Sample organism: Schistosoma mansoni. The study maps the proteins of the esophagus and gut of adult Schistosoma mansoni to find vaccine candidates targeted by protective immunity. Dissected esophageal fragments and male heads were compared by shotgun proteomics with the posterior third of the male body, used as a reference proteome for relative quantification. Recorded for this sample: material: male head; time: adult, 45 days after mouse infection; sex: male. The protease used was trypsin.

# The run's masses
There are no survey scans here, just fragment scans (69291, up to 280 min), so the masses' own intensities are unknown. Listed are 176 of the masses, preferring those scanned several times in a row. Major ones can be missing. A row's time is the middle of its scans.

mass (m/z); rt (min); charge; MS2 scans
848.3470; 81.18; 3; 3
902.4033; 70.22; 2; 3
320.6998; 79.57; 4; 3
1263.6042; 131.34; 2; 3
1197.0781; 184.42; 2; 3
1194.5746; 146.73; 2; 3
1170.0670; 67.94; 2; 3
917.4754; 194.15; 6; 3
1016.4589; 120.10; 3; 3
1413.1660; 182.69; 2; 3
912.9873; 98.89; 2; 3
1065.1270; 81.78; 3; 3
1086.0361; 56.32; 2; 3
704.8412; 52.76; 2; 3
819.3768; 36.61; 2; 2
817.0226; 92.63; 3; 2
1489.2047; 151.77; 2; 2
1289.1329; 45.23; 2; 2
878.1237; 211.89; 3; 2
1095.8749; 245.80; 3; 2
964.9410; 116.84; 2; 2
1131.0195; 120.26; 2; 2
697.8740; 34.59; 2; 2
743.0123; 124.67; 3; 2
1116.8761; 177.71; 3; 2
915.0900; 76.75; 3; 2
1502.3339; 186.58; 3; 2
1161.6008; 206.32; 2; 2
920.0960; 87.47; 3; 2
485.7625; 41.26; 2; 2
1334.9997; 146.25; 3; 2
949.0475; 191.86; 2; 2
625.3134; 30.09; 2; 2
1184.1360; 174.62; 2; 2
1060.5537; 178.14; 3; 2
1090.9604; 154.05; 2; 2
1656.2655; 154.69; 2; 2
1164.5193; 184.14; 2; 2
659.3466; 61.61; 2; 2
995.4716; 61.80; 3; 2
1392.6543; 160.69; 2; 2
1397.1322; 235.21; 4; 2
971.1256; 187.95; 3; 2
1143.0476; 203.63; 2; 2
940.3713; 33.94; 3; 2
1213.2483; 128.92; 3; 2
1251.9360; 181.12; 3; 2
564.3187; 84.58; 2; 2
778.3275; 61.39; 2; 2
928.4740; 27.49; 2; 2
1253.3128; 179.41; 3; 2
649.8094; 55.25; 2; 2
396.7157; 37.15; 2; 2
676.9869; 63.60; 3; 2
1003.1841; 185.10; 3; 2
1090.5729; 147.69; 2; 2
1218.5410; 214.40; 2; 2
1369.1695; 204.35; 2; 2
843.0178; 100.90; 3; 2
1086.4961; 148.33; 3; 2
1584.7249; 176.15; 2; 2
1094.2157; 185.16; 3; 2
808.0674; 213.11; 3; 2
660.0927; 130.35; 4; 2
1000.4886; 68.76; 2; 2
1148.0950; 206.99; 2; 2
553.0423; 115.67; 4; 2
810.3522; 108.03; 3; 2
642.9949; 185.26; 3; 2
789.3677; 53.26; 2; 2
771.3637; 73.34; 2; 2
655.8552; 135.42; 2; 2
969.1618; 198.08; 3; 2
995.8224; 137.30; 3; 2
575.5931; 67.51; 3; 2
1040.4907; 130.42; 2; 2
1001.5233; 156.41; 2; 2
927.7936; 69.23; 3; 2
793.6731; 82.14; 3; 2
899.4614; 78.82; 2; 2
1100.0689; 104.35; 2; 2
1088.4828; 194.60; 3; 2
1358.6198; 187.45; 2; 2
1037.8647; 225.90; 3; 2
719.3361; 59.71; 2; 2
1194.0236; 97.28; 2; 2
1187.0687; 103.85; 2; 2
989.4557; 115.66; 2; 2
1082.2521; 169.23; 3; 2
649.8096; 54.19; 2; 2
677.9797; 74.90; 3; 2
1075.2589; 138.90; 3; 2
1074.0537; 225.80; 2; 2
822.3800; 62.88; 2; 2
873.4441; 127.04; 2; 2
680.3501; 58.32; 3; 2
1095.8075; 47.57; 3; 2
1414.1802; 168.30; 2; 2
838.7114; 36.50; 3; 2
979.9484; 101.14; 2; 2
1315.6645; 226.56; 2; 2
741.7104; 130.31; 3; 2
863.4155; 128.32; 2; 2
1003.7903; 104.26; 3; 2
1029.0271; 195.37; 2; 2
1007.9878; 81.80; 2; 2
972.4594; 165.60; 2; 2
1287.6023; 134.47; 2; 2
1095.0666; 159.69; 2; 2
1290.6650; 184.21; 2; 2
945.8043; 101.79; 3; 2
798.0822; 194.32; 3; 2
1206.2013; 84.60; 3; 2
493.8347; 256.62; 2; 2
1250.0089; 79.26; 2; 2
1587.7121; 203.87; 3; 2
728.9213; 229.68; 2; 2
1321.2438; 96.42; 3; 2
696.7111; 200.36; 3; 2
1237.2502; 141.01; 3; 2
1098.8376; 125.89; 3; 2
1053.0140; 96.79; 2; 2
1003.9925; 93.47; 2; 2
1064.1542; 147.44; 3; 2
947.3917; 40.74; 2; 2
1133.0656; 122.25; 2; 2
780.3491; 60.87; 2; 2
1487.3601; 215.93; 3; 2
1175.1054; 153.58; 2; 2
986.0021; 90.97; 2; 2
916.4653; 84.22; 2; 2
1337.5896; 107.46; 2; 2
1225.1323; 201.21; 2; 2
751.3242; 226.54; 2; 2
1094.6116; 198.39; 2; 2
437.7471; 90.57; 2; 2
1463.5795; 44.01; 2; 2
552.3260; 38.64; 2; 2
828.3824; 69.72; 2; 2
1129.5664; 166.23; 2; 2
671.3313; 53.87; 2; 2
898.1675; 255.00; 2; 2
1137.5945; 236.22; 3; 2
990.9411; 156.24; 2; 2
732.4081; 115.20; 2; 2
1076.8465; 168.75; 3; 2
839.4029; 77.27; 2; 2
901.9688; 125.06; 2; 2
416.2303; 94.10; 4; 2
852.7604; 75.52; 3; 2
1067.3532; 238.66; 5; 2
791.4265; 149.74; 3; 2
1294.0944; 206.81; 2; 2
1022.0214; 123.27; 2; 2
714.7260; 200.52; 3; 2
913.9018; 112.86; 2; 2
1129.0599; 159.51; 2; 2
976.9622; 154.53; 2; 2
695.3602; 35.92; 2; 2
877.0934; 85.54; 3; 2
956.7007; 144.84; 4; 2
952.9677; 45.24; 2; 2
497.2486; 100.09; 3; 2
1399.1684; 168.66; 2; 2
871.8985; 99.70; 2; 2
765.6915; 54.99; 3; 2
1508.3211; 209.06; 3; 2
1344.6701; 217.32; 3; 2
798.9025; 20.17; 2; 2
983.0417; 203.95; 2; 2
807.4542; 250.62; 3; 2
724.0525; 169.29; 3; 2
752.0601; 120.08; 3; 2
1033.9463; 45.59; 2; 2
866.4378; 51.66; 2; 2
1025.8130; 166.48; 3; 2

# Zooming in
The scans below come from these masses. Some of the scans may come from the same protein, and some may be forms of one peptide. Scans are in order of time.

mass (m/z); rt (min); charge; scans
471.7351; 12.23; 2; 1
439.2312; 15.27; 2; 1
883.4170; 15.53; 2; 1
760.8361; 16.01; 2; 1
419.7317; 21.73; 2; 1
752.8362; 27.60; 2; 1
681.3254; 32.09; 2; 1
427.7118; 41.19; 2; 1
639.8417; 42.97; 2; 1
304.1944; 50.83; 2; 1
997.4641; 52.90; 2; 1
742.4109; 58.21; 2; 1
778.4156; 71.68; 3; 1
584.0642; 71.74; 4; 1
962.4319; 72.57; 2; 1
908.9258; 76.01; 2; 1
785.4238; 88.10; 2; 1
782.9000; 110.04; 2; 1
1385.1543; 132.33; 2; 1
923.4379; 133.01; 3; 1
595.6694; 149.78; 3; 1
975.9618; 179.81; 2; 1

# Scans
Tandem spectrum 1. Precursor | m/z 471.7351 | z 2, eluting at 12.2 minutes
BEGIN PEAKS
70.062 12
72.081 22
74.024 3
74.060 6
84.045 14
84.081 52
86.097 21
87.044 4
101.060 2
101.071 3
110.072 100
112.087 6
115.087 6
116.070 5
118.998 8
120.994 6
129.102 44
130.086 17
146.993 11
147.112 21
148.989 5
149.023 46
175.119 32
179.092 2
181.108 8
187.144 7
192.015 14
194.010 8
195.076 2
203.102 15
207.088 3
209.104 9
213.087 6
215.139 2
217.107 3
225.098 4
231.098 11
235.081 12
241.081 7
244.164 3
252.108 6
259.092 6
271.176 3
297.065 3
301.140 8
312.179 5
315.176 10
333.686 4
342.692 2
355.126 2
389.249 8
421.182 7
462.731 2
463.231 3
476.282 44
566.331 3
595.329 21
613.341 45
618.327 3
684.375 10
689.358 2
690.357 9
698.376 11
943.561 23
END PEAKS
Peak labels: 175.12: y1 +R; 389.25: y3 +TL; 476.28: y4 +S; 613.34: y5 +H; 684.38: y6 +A; 342.69: y6^2; 259.09: b2 +EE; 271.18: y2-NH3; 595.33: y5-H2O; 333.69: y6-H2O^2; 241.08: b2-H2O; 231.10: a2; 462.73: parent-H2O^2; 74.06: imm. T; 84.05: imm. E-H2O; 86.10: imm. L/I; 110.07: imm. H; 112.09: imm. R-NH3
Suggested sequence: EEAHSTLR
Probability correct: 0.99
From: Mitochondrial intermembrane space import and assembly protein 40 (G4VA94)

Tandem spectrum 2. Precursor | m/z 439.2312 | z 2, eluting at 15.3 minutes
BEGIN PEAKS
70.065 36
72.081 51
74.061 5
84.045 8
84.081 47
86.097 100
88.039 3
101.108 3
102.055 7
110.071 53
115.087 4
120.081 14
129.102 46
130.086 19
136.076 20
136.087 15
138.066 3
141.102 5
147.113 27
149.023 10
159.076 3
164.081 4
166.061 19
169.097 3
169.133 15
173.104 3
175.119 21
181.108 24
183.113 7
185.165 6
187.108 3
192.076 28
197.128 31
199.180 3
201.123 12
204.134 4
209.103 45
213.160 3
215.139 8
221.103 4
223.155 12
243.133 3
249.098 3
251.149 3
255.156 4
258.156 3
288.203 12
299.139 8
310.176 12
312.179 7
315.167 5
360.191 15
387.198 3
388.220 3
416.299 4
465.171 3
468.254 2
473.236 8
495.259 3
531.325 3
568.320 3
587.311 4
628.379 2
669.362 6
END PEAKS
Peak labels: 147.11: y1 +K; 310.18: y2 +Y; 473.24: y3 +Y; 669.36: y5 +PV; 209.10: b2 +AH; 129.10: y1-H2O; 130.09: y1-NH3; 181.11: a2; 360.19: internal PVY; 70.07: imm. P; 72.08: imm. V; 84.08: imm. K-NH3; 101.11: imm. K; 110.07: imm. H; 136.08: imm. Y
Suggested sequence: AHPVYYK
Probability correct: 0.95
From: Mitochondrial intermembrane space import and assembly protein 40 (G4VA94)

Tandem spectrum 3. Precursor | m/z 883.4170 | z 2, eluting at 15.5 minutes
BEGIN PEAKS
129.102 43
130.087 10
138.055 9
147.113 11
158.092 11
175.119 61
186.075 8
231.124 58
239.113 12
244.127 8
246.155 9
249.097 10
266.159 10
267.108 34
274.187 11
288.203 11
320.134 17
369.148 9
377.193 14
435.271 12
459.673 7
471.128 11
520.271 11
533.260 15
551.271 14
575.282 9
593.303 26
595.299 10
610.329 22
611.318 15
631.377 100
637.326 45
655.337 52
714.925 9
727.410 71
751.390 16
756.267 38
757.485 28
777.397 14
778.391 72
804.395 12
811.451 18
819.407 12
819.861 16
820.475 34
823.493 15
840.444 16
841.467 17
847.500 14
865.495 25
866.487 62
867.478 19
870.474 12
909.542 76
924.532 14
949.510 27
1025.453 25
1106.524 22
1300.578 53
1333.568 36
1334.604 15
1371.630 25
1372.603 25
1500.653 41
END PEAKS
Peak labels: 175.12: y1 +R; 246.16: y2 +A; 520.27: y4 +HH; 1025.45: y9; 1300.58: y11 +FQ; 1371.63: y12 +A; 1500.65: y13 +E; 266.16: b2 +KH; 158.09: y1-NH3; 377.19: b3-H2O; 595.30: b5-H2O
Suggested sequence: KHEAFQSDMTAHHAR
Probability correct: 0.99
From: Putative alpha-actinin (G4VBW4)

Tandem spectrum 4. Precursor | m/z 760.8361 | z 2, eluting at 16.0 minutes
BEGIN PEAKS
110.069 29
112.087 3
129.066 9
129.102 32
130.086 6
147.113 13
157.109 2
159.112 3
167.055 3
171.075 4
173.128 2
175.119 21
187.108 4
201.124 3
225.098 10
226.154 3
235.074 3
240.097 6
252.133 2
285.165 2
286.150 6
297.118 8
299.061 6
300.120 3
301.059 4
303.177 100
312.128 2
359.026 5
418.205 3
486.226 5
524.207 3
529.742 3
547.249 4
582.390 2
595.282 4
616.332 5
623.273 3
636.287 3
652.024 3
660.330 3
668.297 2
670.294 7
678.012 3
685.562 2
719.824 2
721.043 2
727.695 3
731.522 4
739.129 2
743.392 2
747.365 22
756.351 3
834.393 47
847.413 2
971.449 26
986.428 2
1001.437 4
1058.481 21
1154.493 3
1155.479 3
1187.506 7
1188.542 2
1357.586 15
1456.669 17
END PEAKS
Peak labels: 175.12: y1 +R; 303.18: y2 +Q; 418.21: y3 +D; 547.25: y4 +E; 660.33: y5 +L; 747.37: y6 +S; 834.39: y7 +S; 971.45: y8 +H; 486.23: y8^2; 1058.48: y9 +S; 529.74: y9^2; 1187.51: y10 +E; 187.11: b2 +VS; 157.11: y1-H2O; 285.17: y2-H2O; 286.15: y2-NH3; 1357.59: y12-CH4SO; 623.27: b6-CH4SO; 1154.49: b11-CH4SO; 159.11: a2; 173.13: internal SL-CO; 201.12: internal SL; 225.10: internal SH; 235.07: internal SM(+15.99); 312.13: internal SHS; 110.07: imm. H; 112.09: imm. R-NH3
Suggested sequence: VSM(+15.99)ESHSSLEDQR
Probability correct: 0.99
From: Putative alpha-actinin (G4VBW4)

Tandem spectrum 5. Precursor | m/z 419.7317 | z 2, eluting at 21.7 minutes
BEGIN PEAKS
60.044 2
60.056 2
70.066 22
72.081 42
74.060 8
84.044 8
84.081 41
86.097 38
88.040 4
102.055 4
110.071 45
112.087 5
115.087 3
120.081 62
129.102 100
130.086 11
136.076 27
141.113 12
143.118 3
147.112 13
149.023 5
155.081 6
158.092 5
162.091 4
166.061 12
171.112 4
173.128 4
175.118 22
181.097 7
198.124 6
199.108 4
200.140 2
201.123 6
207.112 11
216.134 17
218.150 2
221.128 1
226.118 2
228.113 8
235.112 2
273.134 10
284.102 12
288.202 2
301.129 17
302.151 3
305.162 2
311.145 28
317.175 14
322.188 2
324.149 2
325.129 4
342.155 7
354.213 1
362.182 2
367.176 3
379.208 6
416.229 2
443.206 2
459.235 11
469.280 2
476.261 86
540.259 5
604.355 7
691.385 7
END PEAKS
Peak labels: 175.12: y1 +R; 322.19: y2 +F; 379.21: y3 +G; 476.26: y4 +P; 604.36: y5 +K; 691.39: y6 +S; 158.09: y1-NH3; 305.16: y2-NH3; 362.18: y3-NH3; 459.24: y4-NH3; 207.11: a2; 302.15: internal PGF; 60.04: imm. S; 70.07: imm. P; 84.08: imm. K-NH3; 112.09: imm. R-NH3; 120.08: imm. F
Suggested sequence: FSKPGFR
Probability correct: 0.99
From: Mitochondrial intermembrane space import and assembly protein 40 (G4VA94)

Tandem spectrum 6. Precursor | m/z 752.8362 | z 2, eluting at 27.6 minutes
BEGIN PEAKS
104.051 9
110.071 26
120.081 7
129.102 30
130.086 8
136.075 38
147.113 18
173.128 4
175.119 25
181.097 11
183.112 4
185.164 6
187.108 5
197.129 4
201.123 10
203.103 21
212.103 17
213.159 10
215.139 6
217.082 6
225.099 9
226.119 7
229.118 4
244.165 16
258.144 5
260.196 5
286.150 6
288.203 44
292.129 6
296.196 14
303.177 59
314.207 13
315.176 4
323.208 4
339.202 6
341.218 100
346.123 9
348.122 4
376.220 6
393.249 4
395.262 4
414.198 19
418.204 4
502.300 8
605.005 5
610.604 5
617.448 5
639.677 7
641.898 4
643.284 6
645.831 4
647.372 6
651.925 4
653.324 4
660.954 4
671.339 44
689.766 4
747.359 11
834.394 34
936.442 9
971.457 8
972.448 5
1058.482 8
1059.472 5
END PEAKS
Compared with scan 4, the neutral mass is about 16.00 Da lighter. Shared peaks include that scan's b2, y1, y2, y3, y6, y7, y8 and y9.
Peak labels: 175.12: y1 +R; 303.18: y2 +Q; 418.20: y3 +D; 747.36: y6 +SLE; 834.39: y7 +S; 971.46: y8 +H; 1058.48: y9 +S; 187.11: b2 +VS; 286.15: y2-NH3; 348.12: internal SME; 104.05: imm. M; 110.07: imm. H
Suggested sequence: VSMESHSSLEDQR
Probability correct: 0.99
From: Putative alpha-actinin (G4VBW4)

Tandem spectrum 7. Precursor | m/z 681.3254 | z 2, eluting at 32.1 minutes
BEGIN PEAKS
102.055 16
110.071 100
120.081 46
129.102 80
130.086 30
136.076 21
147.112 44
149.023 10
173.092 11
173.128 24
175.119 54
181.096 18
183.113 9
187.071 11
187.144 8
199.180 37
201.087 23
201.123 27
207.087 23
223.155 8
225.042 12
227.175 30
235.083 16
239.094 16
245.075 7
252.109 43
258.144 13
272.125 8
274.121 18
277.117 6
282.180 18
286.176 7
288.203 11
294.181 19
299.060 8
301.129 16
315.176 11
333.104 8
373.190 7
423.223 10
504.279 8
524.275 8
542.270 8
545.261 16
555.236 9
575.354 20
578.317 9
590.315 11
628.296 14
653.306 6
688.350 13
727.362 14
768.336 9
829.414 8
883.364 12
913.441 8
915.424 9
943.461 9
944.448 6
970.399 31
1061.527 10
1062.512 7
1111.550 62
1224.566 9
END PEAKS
Peak labels: 175.12: y1 +R; 542.27: y4 +ETH; 829.41: y7 +SSI; 943.46: y8 +N; 201.09: b2 +AE; 272.13: b3 +A; 173.09: a2; 102.06: imm. E; 110.07: imm. H; 120.08: imm. F
Suggested sequence: AEAFNSSIETHR
Probability correct: 0.80
From: Putative alpha-actinin (G4VBW4), if the peptide is right

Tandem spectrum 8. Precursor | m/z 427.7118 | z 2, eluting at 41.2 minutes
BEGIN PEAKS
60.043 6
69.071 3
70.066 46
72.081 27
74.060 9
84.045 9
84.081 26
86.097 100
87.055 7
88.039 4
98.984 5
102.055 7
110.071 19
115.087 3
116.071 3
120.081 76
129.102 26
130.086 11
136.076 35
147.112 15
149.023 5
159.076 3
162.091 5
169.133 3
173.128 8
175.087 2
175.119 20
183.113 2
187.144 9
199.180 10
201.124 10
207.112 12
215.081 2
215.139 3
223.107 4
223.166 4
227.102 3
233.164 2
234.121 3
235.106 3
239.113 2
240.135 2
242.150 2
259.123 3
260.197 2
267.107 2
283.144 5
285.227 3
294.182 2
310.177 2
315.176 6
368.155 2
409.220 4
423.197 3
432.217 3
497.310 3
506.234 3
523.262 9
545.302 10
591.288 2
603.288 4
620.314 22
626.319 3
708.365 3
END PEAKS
Peak labels: 175.12: y1 +R; 409.22: y3 +SF; 523.26: y4 +N; 620.31: y5 +P; 235.11: b2 +FS; 506.23: y4-NH3; 603.29: y5-NH3; 207.11: a2; 60.04: imm. S; 70.07: imm. P; 87.06: imm. N; 120.08: imm. F
Suggested sequence: FSPNSFR
Probability correct: 0.95
From: BCL domain-containing protein (A0A5K4EZG3)

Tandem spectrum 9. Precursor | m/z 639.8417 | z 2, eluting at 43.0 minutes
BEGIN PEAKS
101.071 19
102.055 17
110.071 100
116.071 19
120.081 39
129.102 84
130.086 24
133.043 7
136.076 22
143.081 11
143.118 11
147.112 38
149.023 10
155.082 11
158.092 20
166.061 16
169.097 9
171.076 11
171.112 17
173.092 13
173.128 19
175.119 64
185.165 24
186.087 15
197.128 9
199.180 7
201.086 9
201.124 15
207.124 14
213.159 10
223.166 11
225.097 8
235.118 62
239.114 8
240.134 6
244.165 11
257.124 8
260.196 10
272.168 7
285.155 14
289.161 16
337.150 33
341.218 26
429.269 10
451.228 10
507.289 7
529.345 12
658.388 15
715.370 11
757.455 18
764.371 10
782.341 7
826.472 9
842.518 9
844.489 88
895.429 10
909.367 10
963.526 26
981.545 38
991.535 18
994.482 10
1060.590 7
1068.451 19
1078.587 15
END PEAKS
Peak labels: 175.12: y1 +R; 529.35: y5; 658.39: y6 +E; 757.46: y7 +V; 844.49: y8 +S; 981.55: y9 +H; 201.09: b2 +AE; 158.09: y1-NH3; 826.47: y8-H2O; 1060.59: y10-H2O; 173.09: a2; 102.06: imm. E; 110.07: imm. H
Suggested sequence: AEPHSVEAIVAR
Probability correct: 0.99
From: BCL domain-containing protein (A0A5K4EZG3)

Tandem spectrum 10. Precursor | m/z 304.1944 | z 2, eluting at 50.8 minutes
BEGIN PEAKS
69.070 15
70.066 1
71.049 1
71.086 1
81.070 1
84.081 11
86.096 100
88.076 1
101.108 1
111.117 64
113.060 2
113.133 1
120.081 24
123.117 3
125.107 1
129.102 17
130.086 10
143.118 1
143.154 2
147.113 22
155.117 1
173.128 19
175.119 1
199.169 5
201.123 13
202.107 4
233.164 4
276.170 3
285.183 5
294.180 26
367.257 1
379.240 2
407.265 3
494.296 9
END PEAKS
Peak labels: no assignments
Suggested sequence: no confident match

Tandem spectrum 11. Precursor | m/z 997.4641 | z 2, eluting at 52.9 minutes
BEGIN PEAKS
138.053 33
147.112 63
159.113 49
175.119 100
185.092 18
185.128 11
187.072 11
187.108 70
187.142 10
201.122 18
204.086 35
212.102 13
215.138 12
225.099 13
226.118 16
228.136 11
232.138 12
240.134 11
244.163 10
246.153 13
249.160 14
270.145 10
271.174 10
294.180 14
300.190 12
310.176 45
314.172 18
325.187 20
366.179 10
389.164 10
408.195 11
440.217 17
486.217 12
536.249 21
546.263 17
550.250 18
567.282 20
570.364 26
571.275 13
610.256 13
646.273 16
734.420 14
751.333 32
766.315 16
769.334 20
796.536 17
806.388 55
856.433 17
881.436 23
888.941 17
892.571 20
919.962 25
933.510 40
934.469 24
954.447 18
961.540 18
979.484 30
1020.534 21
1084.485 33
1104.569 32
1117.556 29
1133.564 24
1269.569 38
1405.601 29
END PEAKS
Peak labels: 147.11: y1 +K; 310.18: y2 +Y; 567.28: y4 +QE; 769.33: y6 +SD; 1084.49: y9 +SID; 187.11: b2 +SV; 300.19: b3 +L; 550.25: y4-NH3; 751.33: y6-H2O; 1405.60: y12-NH3; 159.11: a2
Suggested sequence: SVLSSPSNHSIDSDQEYK picked at isotope +1
Probability correct: 0.70
From: BCL domain-containing protein (A0A5K4EZG3), if the peptide is right

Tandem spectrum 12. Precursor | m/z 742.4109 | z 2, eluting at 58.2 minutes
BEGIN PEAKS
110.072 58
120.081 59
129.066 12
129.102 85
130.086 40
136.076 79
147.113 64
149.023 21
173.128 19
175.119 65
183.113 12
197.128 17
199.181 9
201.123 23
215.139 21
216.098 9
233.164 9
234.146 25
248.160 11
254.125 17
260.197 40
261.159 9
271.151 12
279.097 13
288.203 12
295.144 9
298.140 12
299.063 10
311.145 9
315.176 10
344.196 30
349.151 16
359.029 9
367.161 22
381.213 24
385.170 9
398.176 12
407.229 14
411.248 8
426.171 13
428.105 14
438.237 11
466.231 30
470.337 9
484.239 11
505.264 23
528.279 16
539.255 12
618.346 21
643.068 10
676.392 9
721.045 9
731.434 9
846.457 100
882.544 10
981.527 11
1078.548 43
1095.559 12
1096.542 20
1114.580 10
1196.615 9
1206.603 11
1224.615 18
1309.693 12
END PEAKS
Peak labels: 147.11: y1 +K; 260.20: y2 +L; 271.15: b2 +NR; 505.26: b4 +PH; 618.35: b5 +L; 731.43: b6 +I; 846.46: b7 +D; 1096.54: b9 +YS; 1224.62: b10 +Q; 129.10: y1-H2O; 130.09: y1-NH3; 1196.62: y10-NH3; 254.13: b2-NH3; 1078.55: b9-H2O; 1206.60: b10-H2O; 216.10: internal SQ; 279.10: internal DY; 110.07: imm. H; 136.08: imm. Y
Suggested sequence: NRPHLIDYSQLK
Probability correct: 0.90
From: Putative alpha-actinin (G4VBW4)

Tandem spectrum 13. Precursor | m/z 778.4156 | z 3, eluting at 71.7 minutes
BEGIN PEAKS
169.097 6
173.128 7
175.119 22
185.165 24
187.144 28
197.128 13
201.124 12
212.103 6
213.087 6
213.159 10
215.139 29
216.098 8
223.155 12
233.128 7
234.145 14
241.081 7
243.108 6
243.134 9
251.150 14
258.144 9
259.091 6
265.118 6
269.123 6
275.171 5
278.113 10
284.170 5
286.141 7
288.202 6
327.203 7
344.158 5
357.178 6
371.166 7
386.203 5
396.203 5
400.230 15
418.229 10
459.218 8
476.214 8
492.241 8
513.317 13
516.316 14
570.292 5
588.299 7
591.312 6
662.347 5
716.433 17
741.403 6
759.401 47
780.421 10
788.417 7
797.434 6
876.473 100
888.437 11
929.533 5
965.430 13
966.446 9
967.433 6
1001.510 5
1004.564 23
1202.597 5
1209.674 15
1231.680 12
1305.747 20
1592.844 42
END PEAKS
Peak labels: 175.12: y1 +R; 400.23: y3 +PQ; 513.32: y4 +L; 876.47: y7 +PHE; 1004.56: y8 +K; 1231.68: y10 +NI; 1592.84: y13 +PYT; 213.16: b2 +LV; 327.20: b3 +N; 741.40: b7; 1001.51: b9 +PY; 788.42: y13-NH3^2; 185.17: a2; 344.16: internal TQN; 386.20: internal VNAT; 476.21: internal NPYT
Suggested sequence: LVNATQNPYTNIKPHELPQR
Probability correct: 0.99
From: Putative alpha-actinin (G4VBW4)

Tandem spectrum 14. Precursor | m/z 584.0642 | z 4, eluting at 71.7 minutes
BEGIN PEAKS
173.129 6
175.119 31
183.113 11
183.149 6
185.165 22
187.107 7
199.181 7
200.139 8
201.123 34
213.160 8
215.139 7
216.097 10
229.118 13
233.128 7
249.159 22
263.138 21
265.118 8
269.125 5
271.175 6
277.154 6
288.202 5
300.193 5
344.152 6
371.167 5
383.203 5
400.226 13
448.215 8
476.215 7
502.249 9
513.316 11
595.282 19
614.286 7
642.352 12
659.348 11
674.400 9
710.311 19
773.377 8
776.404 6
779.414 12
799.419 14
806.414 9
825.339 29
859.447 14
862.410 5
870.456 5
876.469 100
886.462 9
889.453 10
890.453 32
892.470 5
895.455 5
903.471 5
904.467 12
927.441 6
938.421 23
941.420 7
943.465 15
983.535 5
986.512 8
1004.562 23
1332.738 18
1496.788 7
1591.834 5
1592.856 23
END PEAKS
The same neutral mass as scan 13, in a different charge state and at about the same time. Recurring here: that scan's b2, y1, y3, y4, y7, y8 and y13.
Peak labels: 175.12: y1 +R; 400.23: y3 +PQ; 513.32: y4 +L; 642.35: y5 +E; 779.41: y6 +H; 876.47: y7 +P; 1004.56: y8 +K; 1332.74: y11 +TNI; 1592.86: y13 +PY; 213.16: b2 +LV; 383.20: y3-NH3; 859.45: y7-NH3; 185.17: a2; 476.22: internal NPYT
Suggested sequence: LVNATQNPYTNIKPHELPQR
Probability correct: 0.99
From: Putative alpha-actinin (G4VBW4)

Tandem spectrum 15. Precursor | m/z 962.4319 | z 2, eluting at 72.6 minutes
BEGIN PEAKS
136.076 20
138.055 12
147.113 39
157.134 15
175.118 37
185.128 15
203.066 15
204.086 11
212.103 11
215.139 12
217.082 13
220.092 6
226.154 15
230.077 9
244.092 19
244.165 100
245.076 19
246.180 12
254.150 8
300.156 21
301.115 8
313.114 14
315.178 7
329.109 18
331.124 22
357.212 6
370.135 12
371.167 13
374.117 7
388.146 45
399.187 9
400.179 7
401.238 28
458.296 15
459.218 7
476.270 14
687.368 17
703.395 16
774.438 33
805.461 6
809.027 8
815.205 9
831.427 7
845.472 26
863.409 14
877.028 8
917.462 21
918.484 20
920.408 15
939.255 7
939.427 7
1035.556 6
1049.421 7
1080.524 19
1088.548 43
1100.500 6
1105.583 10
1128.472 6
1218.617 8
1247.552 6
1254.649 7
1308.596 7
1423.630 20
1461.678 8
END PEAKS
Peak labels: 147.11: y1 +K; 244.17: y2 +P; 458.30: y4 +TL; 687.37: y6 +ND; 917.46: y8 +TE; 1080.52: y9 +Y; 1308.60: y11 +NN; 1423.63: y12 +D; 203.07: b2 +SD; 331.12: b3 +Q; 388.15: b4 +G; 226.15: y2-H2O; 313.11: b3-H2O; 370.14: b4-H2O; 301.12: internal DQG; 400.18: internal GIDN; 136.08: imm. Y
Suggested sequence: SDQGIDNNYTENDTLPK
Probability correct: 0.99
From: BCL domain-containing protein (A0A5K4EZG3)

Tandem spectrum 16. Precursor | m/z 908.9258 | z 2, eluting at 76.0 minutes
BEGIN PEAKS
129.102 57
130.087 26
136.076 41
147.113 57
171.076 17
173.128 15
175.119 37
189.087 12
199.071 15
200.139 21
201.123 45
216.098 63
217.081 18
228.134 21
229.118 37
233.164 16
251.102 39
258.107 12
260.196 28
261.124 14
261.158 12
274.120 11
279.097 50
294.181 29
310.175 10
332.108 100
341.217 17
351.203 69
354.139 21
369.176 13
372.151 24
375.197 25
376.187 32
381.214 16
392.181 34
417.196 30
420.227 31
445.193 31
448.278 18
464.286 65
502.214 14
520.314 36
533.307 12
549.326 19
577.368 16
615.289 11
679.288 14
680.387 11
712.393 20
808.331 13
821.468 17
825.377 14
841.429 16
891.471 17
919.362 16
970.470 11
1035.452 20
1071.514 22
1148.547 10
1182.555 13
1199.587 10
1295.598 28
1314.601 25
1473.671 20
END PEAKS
Peak labels: 147.11: y1 +K; 260.20: y2 +L; 448.28: y4 +ST; 549.33: y5 +T; 712.39: y6 +Y; 841.43: y7 +E; 970.47: y8 +E; 1071.51: y9 +T; 1199.59: y10 +Q; 1314.60: y11 +D; 216.10: b2 +NT; 129.10: y1-H2O; 130.09: y1-NH3; 1182.56: y10-NH3; 199.07: b2-NH3; 372.15: b4-H2O; 136.08: imm. Y
Suggested sequence: NTSSIDQTEEYTSTLK
Probability correct: 0.99
From: BCL domain-containing protein (A0A5K4EZG3)

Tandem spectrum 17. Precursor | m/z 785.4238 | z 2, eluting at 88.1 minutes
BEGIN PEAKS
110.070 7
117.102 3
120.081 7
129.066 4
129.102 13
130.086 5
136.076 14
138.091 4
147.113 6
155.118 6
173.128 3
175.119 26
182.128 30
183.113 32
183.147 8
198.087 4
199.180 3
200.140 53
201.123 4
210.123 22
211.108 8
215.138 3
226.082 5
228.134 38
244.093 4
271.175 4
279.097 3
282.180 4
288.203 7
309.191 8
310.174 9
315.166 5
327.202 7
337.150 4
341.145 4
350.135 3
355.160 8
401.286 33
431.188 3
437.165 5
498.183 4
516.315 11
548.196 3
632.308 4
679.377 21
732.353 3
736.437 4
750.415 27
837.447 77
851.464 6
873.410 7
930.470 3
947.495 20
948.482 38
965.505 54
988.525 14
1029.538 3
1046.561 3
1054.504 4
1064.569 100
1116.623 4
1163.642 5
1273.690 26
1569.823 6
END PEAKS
Peak labels: 175.12: y1 +R; 736.44: y6; 851.46: y7 +D; 988.53: y8 +H; 1116.62: y9 +K; 244.09: b2 +(+42.01)-SN; 341.15: b3 +P; 226.08: b2-H2O; 110.07: imm. H; 120.08: imm. F
Suggested sequence: (+42.01)-SNPIKHDVTFLTR
Probability correct: 0.85
From: Mitochondrial intermembrane space import and assembly protein 40 (G4VA94)

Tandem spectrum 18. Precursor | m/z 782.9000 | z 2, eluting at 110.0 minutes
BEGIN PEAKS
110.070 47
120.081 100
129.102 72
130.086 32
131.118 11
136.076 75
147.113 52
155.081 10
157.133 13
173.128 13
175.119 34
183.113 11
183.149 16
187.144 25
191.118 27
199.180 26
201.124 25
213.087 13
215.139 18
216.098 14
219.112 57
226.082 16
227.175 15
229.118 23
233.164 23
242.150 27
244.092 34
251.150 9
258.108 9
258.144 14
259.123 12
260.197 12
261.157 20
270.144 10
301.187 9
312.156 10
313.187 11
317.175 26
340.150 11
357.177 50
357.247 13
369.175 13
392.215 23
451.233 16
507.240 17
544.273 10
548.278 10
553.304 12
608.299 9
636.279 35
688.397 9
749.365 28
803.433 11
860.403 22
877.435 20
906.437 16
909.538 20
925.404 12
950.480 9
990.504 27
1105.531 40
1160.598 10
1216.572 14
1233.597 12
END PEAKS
Peak labels: 147.11: y1 +K; 392.22: y4 +SSA; 507.24: y5 +D; 636.28: y6 +E; 749.37: y7 +I; 877.44: y8 +Q; 990.50: y9 +I; 1105.53: y10 +D; 1233.60: y11 +Q; 219.11: b2 +FA; 129.10: y1-H2O; 130.09: y1-NH3; 201.12: y2-NH3; 860.40: y8-NH3; 544.27: y10-H2O^2; 1216.57: y11-NH3; 608.30: y11-H2O^2; 191.12: a2; 313.19: internal AIQ; 357.18: internal IQD; 120.08: imm. F
Suggested sequence: FAIQDIQIEDSSAK
Probability correct: 0.99
From: Putative alpha-actinin (G4VBW4)

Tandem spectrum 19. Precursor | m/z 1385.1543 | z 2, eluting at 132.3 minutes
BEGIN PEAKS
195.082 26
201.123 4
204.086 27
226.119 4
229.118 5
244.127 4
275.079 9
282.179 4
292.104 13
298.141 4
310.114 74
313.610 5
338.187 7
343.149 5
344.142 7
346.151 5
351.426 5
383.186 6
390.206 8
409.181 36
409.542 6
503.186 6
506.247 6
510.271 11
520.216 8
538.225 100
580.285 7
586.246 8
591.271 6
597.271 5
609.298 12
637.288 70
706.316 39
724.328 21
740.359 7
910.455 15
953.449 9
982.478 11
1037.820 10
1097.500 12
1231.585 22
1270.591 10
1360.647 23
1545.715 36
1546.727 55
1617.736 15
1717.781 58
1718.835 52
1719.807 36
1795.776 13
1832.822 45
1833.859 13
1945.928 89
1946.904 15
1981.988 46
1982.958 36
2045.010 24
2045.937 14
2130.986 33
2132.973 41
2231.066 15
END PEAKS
Peak labels: 338.19: y2 +YR; 510.27: y4 +TA; 740.36: y6 +TE; 910.46: y8 +GI; 1231.59: y11 +SYA; 1360.65: y12 +E; 1545.72: y14 +GQ; 1717.78: y16 +TA; 1832.82: y17 +D; 1945.93: y18 +L; 2045.01: y19 +V; 2231.07: y21 +VS; 310.11: b3 +GHD; 409.18: b4 +V; 538.23: b5 +E; 637.29: b6 +V; 724.33: b7 +S; 292.10: b3-H2O; 520.22: b5-H2O; 706.32: b7-H2O; 609.30: a6; 201.12: internal VE-CO; 229.12: internal VE; 344.14: internal DVE; 1546.73: y14 13C
Suggested sequence: GHDVEVSVLDTAGQESYAGITETAYR picked at isotope +1
Probability correct: 0.99
From: Uncharacterized protein (A0A5K4F3V1)

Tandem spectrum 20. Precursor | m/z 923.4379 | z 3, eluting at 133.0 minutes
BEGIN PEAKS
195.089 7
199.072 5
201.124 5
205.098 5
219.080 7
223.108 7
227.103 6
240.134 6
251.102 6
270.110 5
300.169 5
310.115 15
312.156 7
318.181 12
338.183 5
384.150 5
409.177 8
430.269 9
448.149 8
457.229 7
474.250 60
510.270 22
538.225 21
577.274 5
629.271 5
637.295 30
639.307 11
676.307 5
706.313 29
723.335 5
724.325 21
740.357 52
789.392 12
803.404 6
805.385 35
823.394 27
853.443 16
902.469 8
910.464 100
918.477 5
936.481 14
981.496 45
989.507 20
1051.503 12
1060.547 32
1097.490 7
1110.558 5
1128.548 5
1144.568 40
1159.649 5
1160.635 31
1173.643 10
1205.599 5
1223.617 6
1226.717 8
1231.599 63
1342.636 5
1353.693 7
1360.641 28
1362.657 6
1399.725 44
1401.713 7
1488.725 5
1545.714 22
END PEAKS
Peak labels: 338.18: y2 +YR; 510.27: y4 +TA; 639.31: y5 +E; 740.36: y6 +T; 853.44: y7 +I; 910.46: y8 +G; 981.50: y9 +A; 1144.57: y10 +Y; 1231.60: y11 +S; 1360.64: y12 +E; 1545.71: y14 +GQ; 195.09: b2 +GH; 310.12: b3 +D; 409.18: b4 +V; 205.10: b4^2; 538.23: b5 +E; 637.30: b6 +V; 724.33: b7 +S; 823.39: b8 +V; 936.48: b9 +L; 1051.50: b10 +D; 723.34: y6-NH3; 1342.64: y12-H2O; 706.31: b7-H2O; 805.39: b8-H2O; 918.48: b9-H2O; 1205.60: b12-H2O; 223.11: internal SY-CO; 251.10: internal SY
Suggested sequence: GHDVEVSVLDTAGQESYAGITETAYR
Probability correct: 0.99
From: Uncharacterized protein (A0A5K4F3V1)

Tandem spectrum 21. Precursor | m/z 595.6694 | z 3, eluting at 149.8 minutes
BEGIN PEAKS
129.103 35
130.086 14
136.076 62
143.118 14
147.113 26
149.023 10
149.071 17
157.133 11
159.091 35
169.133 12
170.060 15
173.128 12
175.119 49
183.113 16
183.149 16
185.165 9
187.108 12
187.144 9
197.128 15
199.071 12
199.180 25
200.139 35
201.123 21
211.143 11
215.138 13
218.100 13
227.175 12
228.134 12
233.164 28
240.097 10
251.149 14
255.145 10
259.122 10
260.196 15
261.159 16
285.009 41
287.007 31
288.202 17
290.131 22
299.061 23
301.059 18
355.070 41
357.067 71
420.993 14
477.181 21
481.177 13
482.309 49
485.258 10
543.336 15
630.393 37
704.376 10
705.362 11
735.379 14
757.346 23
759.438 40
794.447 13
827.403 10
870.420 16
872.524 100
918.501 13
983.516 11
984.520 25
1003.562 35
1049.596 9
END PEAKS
Peak labels: 147.11: y1 +K; 260.20: y2 +L; 918.50: y8; 228.13: b2 +NL; 129.10: y1-H2O; 130.09: y1-NH3; 200.14: a2
Suggested sequence: NLFIQLHSQLLGC(+57.02)LK picked at isotope +1
Probability correct: 0.45
From: Mitochondrial intermembrane space import and assembly protein 40 (G4VA94), if the peptide is right

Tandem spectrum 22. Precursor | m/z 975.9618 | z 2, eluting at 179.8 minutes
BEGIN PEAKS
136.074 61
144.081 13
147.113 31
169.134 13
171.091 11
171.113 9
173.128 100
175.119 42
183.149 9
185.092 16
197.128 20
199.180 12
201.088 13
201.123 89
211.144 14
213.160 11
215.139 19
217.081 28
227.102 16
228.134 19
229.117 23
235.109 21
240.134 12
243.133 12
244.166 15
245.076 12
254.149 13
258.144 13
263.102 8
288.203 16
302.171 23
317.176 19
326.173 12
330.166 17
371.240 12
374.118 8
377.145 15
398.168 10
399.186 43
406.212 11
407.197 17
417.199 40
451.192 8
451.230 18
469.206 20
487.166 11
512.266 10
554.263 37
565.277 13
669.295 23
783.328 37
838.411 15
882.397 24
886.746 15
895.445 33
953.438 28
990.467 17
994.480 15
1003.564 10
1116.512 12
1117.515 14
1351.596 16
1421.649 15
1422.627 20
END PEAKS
Peak labels: 147.11: y1 +K; 407.20: y3 +ME; 554.26: y4 +F; 669.30: y5 +D; 783.33: y6 +N; 882.40: y7 +V; 953.44: y8 +A; 1116.51: y9 +Y; 1421.65: y12 +ASF; 201.12: b2 +SI; 302.17: b3 +T; 417.20: b4 +D; 258.14: y2-H2O; 399.19: b4-H2O; 512.27: b5-H2O; 173.13: a2; 171.11: internal AV; 197.13: internal IT-H2O; 215.14: internal IT; 217.08: internal TD; 229.12: internal DI; 235.11: internal SF; 263.10: internal DF; 330.17: internal ITD; 377.15: internal NDF; 398.17: internal SFY; 469.21: internal ASFY; 136.07: imm. Y; 1117.52: y9 13C
Suggested sequence: SITDIASFYAVNDFMEK
Probability correct: 0.99
From: Uncharacterized protein (A0A5K4F3V1)

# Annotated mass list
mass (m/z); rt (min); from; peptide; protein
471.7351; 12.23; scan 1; EEAHSTLR; Mitochondrial intermembrane space import and assembly protein 40 (G4VA94)
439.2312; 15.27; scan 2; AHPVYYK; Mitochondrial intermembrane space import and assembly protein 40 (G4VA94)
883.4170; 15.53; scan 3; KHEAFQSDMTAHHAR; Putative alpha-actinin (G4VBW4)
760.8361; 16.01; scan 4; VSM(+15.99)ESHSSLEDQR; Putative alpha-actinin (G4VBW4)
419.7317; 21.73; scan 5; FSKPGFR; Mitochondrial intermembrane space import and assembly protein 40 (G4VA94)
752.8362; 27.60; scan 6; VSMESHSSLEDQR; Putative alpha-actinin (G4VBW4)
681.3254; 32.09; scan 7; AEAFNSSIETHR (uncertain); Putative alpha-actinin (G4VBW4), if the peptide is right
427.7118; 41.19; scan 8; FSPNSFR; BCL domain-containing protein (A0A5K4EZG3)
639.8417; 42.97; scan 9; AEPHSVEAIVAR; BCL domain-containing protein (A0A5K4EZG3)
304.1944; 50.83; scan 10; unknown; -
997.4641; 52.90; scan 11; SVLSSPSNHSIDSDQEYK picked at isotope +1 (uncertain); BCL domain-containing protein (A0A5K4EZG3), if the peptide is right
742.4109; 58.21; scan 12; NRPHLIDYSQLK; Putative alpha-actinin (G4VBW4)
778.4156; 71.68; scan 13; LVNATQNPYTNIKPHELPQR; Putative alpha-actinin (G4VBW4)
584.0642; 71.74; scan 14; LVNATQNPYTNIKPHELPQR; Putative alpha-actinin (G4VBW4)
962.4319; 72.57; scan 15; SDQGIDNNYTENDTLPK; BCL domain-containing protein (A0A5K4EZG3)
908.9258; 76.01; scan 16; NTSSIDQTEEYTSTLK; BCL domain-containing protein (A0A5K4EZG3)
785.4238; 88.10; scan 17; (+42.01)-SNPIKHDVTFLTR; Mitochondrial intermembrane space import and assembly protein 40 (G4VA94)
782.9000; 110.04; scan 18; FAIQDIQIEDSSAK; Putative alpha-actinin (G4VBW4)
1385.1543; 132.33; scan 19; GHDVEVSVLDTAGQESYAGITETAYR picked at isotope +1; Uncharacterized protein (A0A5K4F3V1)
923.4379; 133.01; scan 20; GHDVEVSVLDTAGQESYAGITETAYR; Uncharacterized protein (A0A5K4F3V1)
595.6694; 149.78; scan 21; NLFIQLHSQLLGC(+57.02)LK picked at isotope +1 (only a guess); Mitochondrial intermembrane space import and assembly protein 40 (G4VA94), if the peptide is right
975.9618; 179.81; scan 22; SITDIASFYAVNDFMEK; Uncharacterized protein (A0A5K4F3V1)

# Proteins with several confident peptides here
- Scans 1, 2, 5 and 17: 4 peptides of Mitochondrial intermembrane space import and assembly protein 40 (G4VA94). These scans cover residues 2-22, 33-39 and 103-109 of its 127 residues. Scan 21 may belong here too.
- Scans 3, 4, 6, 12, 13, 14 and 18: 5 peptides of Putative alpha-actinin (G4VBW4). These scans cover residues 133-146, 185-196, 435-449, 583-602 and 655-667 of its 906 residues. Scan 7 may belong here too.
- Scans 8, 9, 15 and 16: 4 peptides of BCL domain-containing protein (A0A5K4EZG3). These scans cover residues 51-57, 124-140, 299-314 and 546-557 of its 741 residues. Scan 11 may belong here too.
- Scans 19, 20 and 22: 2 peptides of Uncharacterized protein (A0A5K4F3V1). These scans cover residues 52-77 and 87-103 of its 164 residues.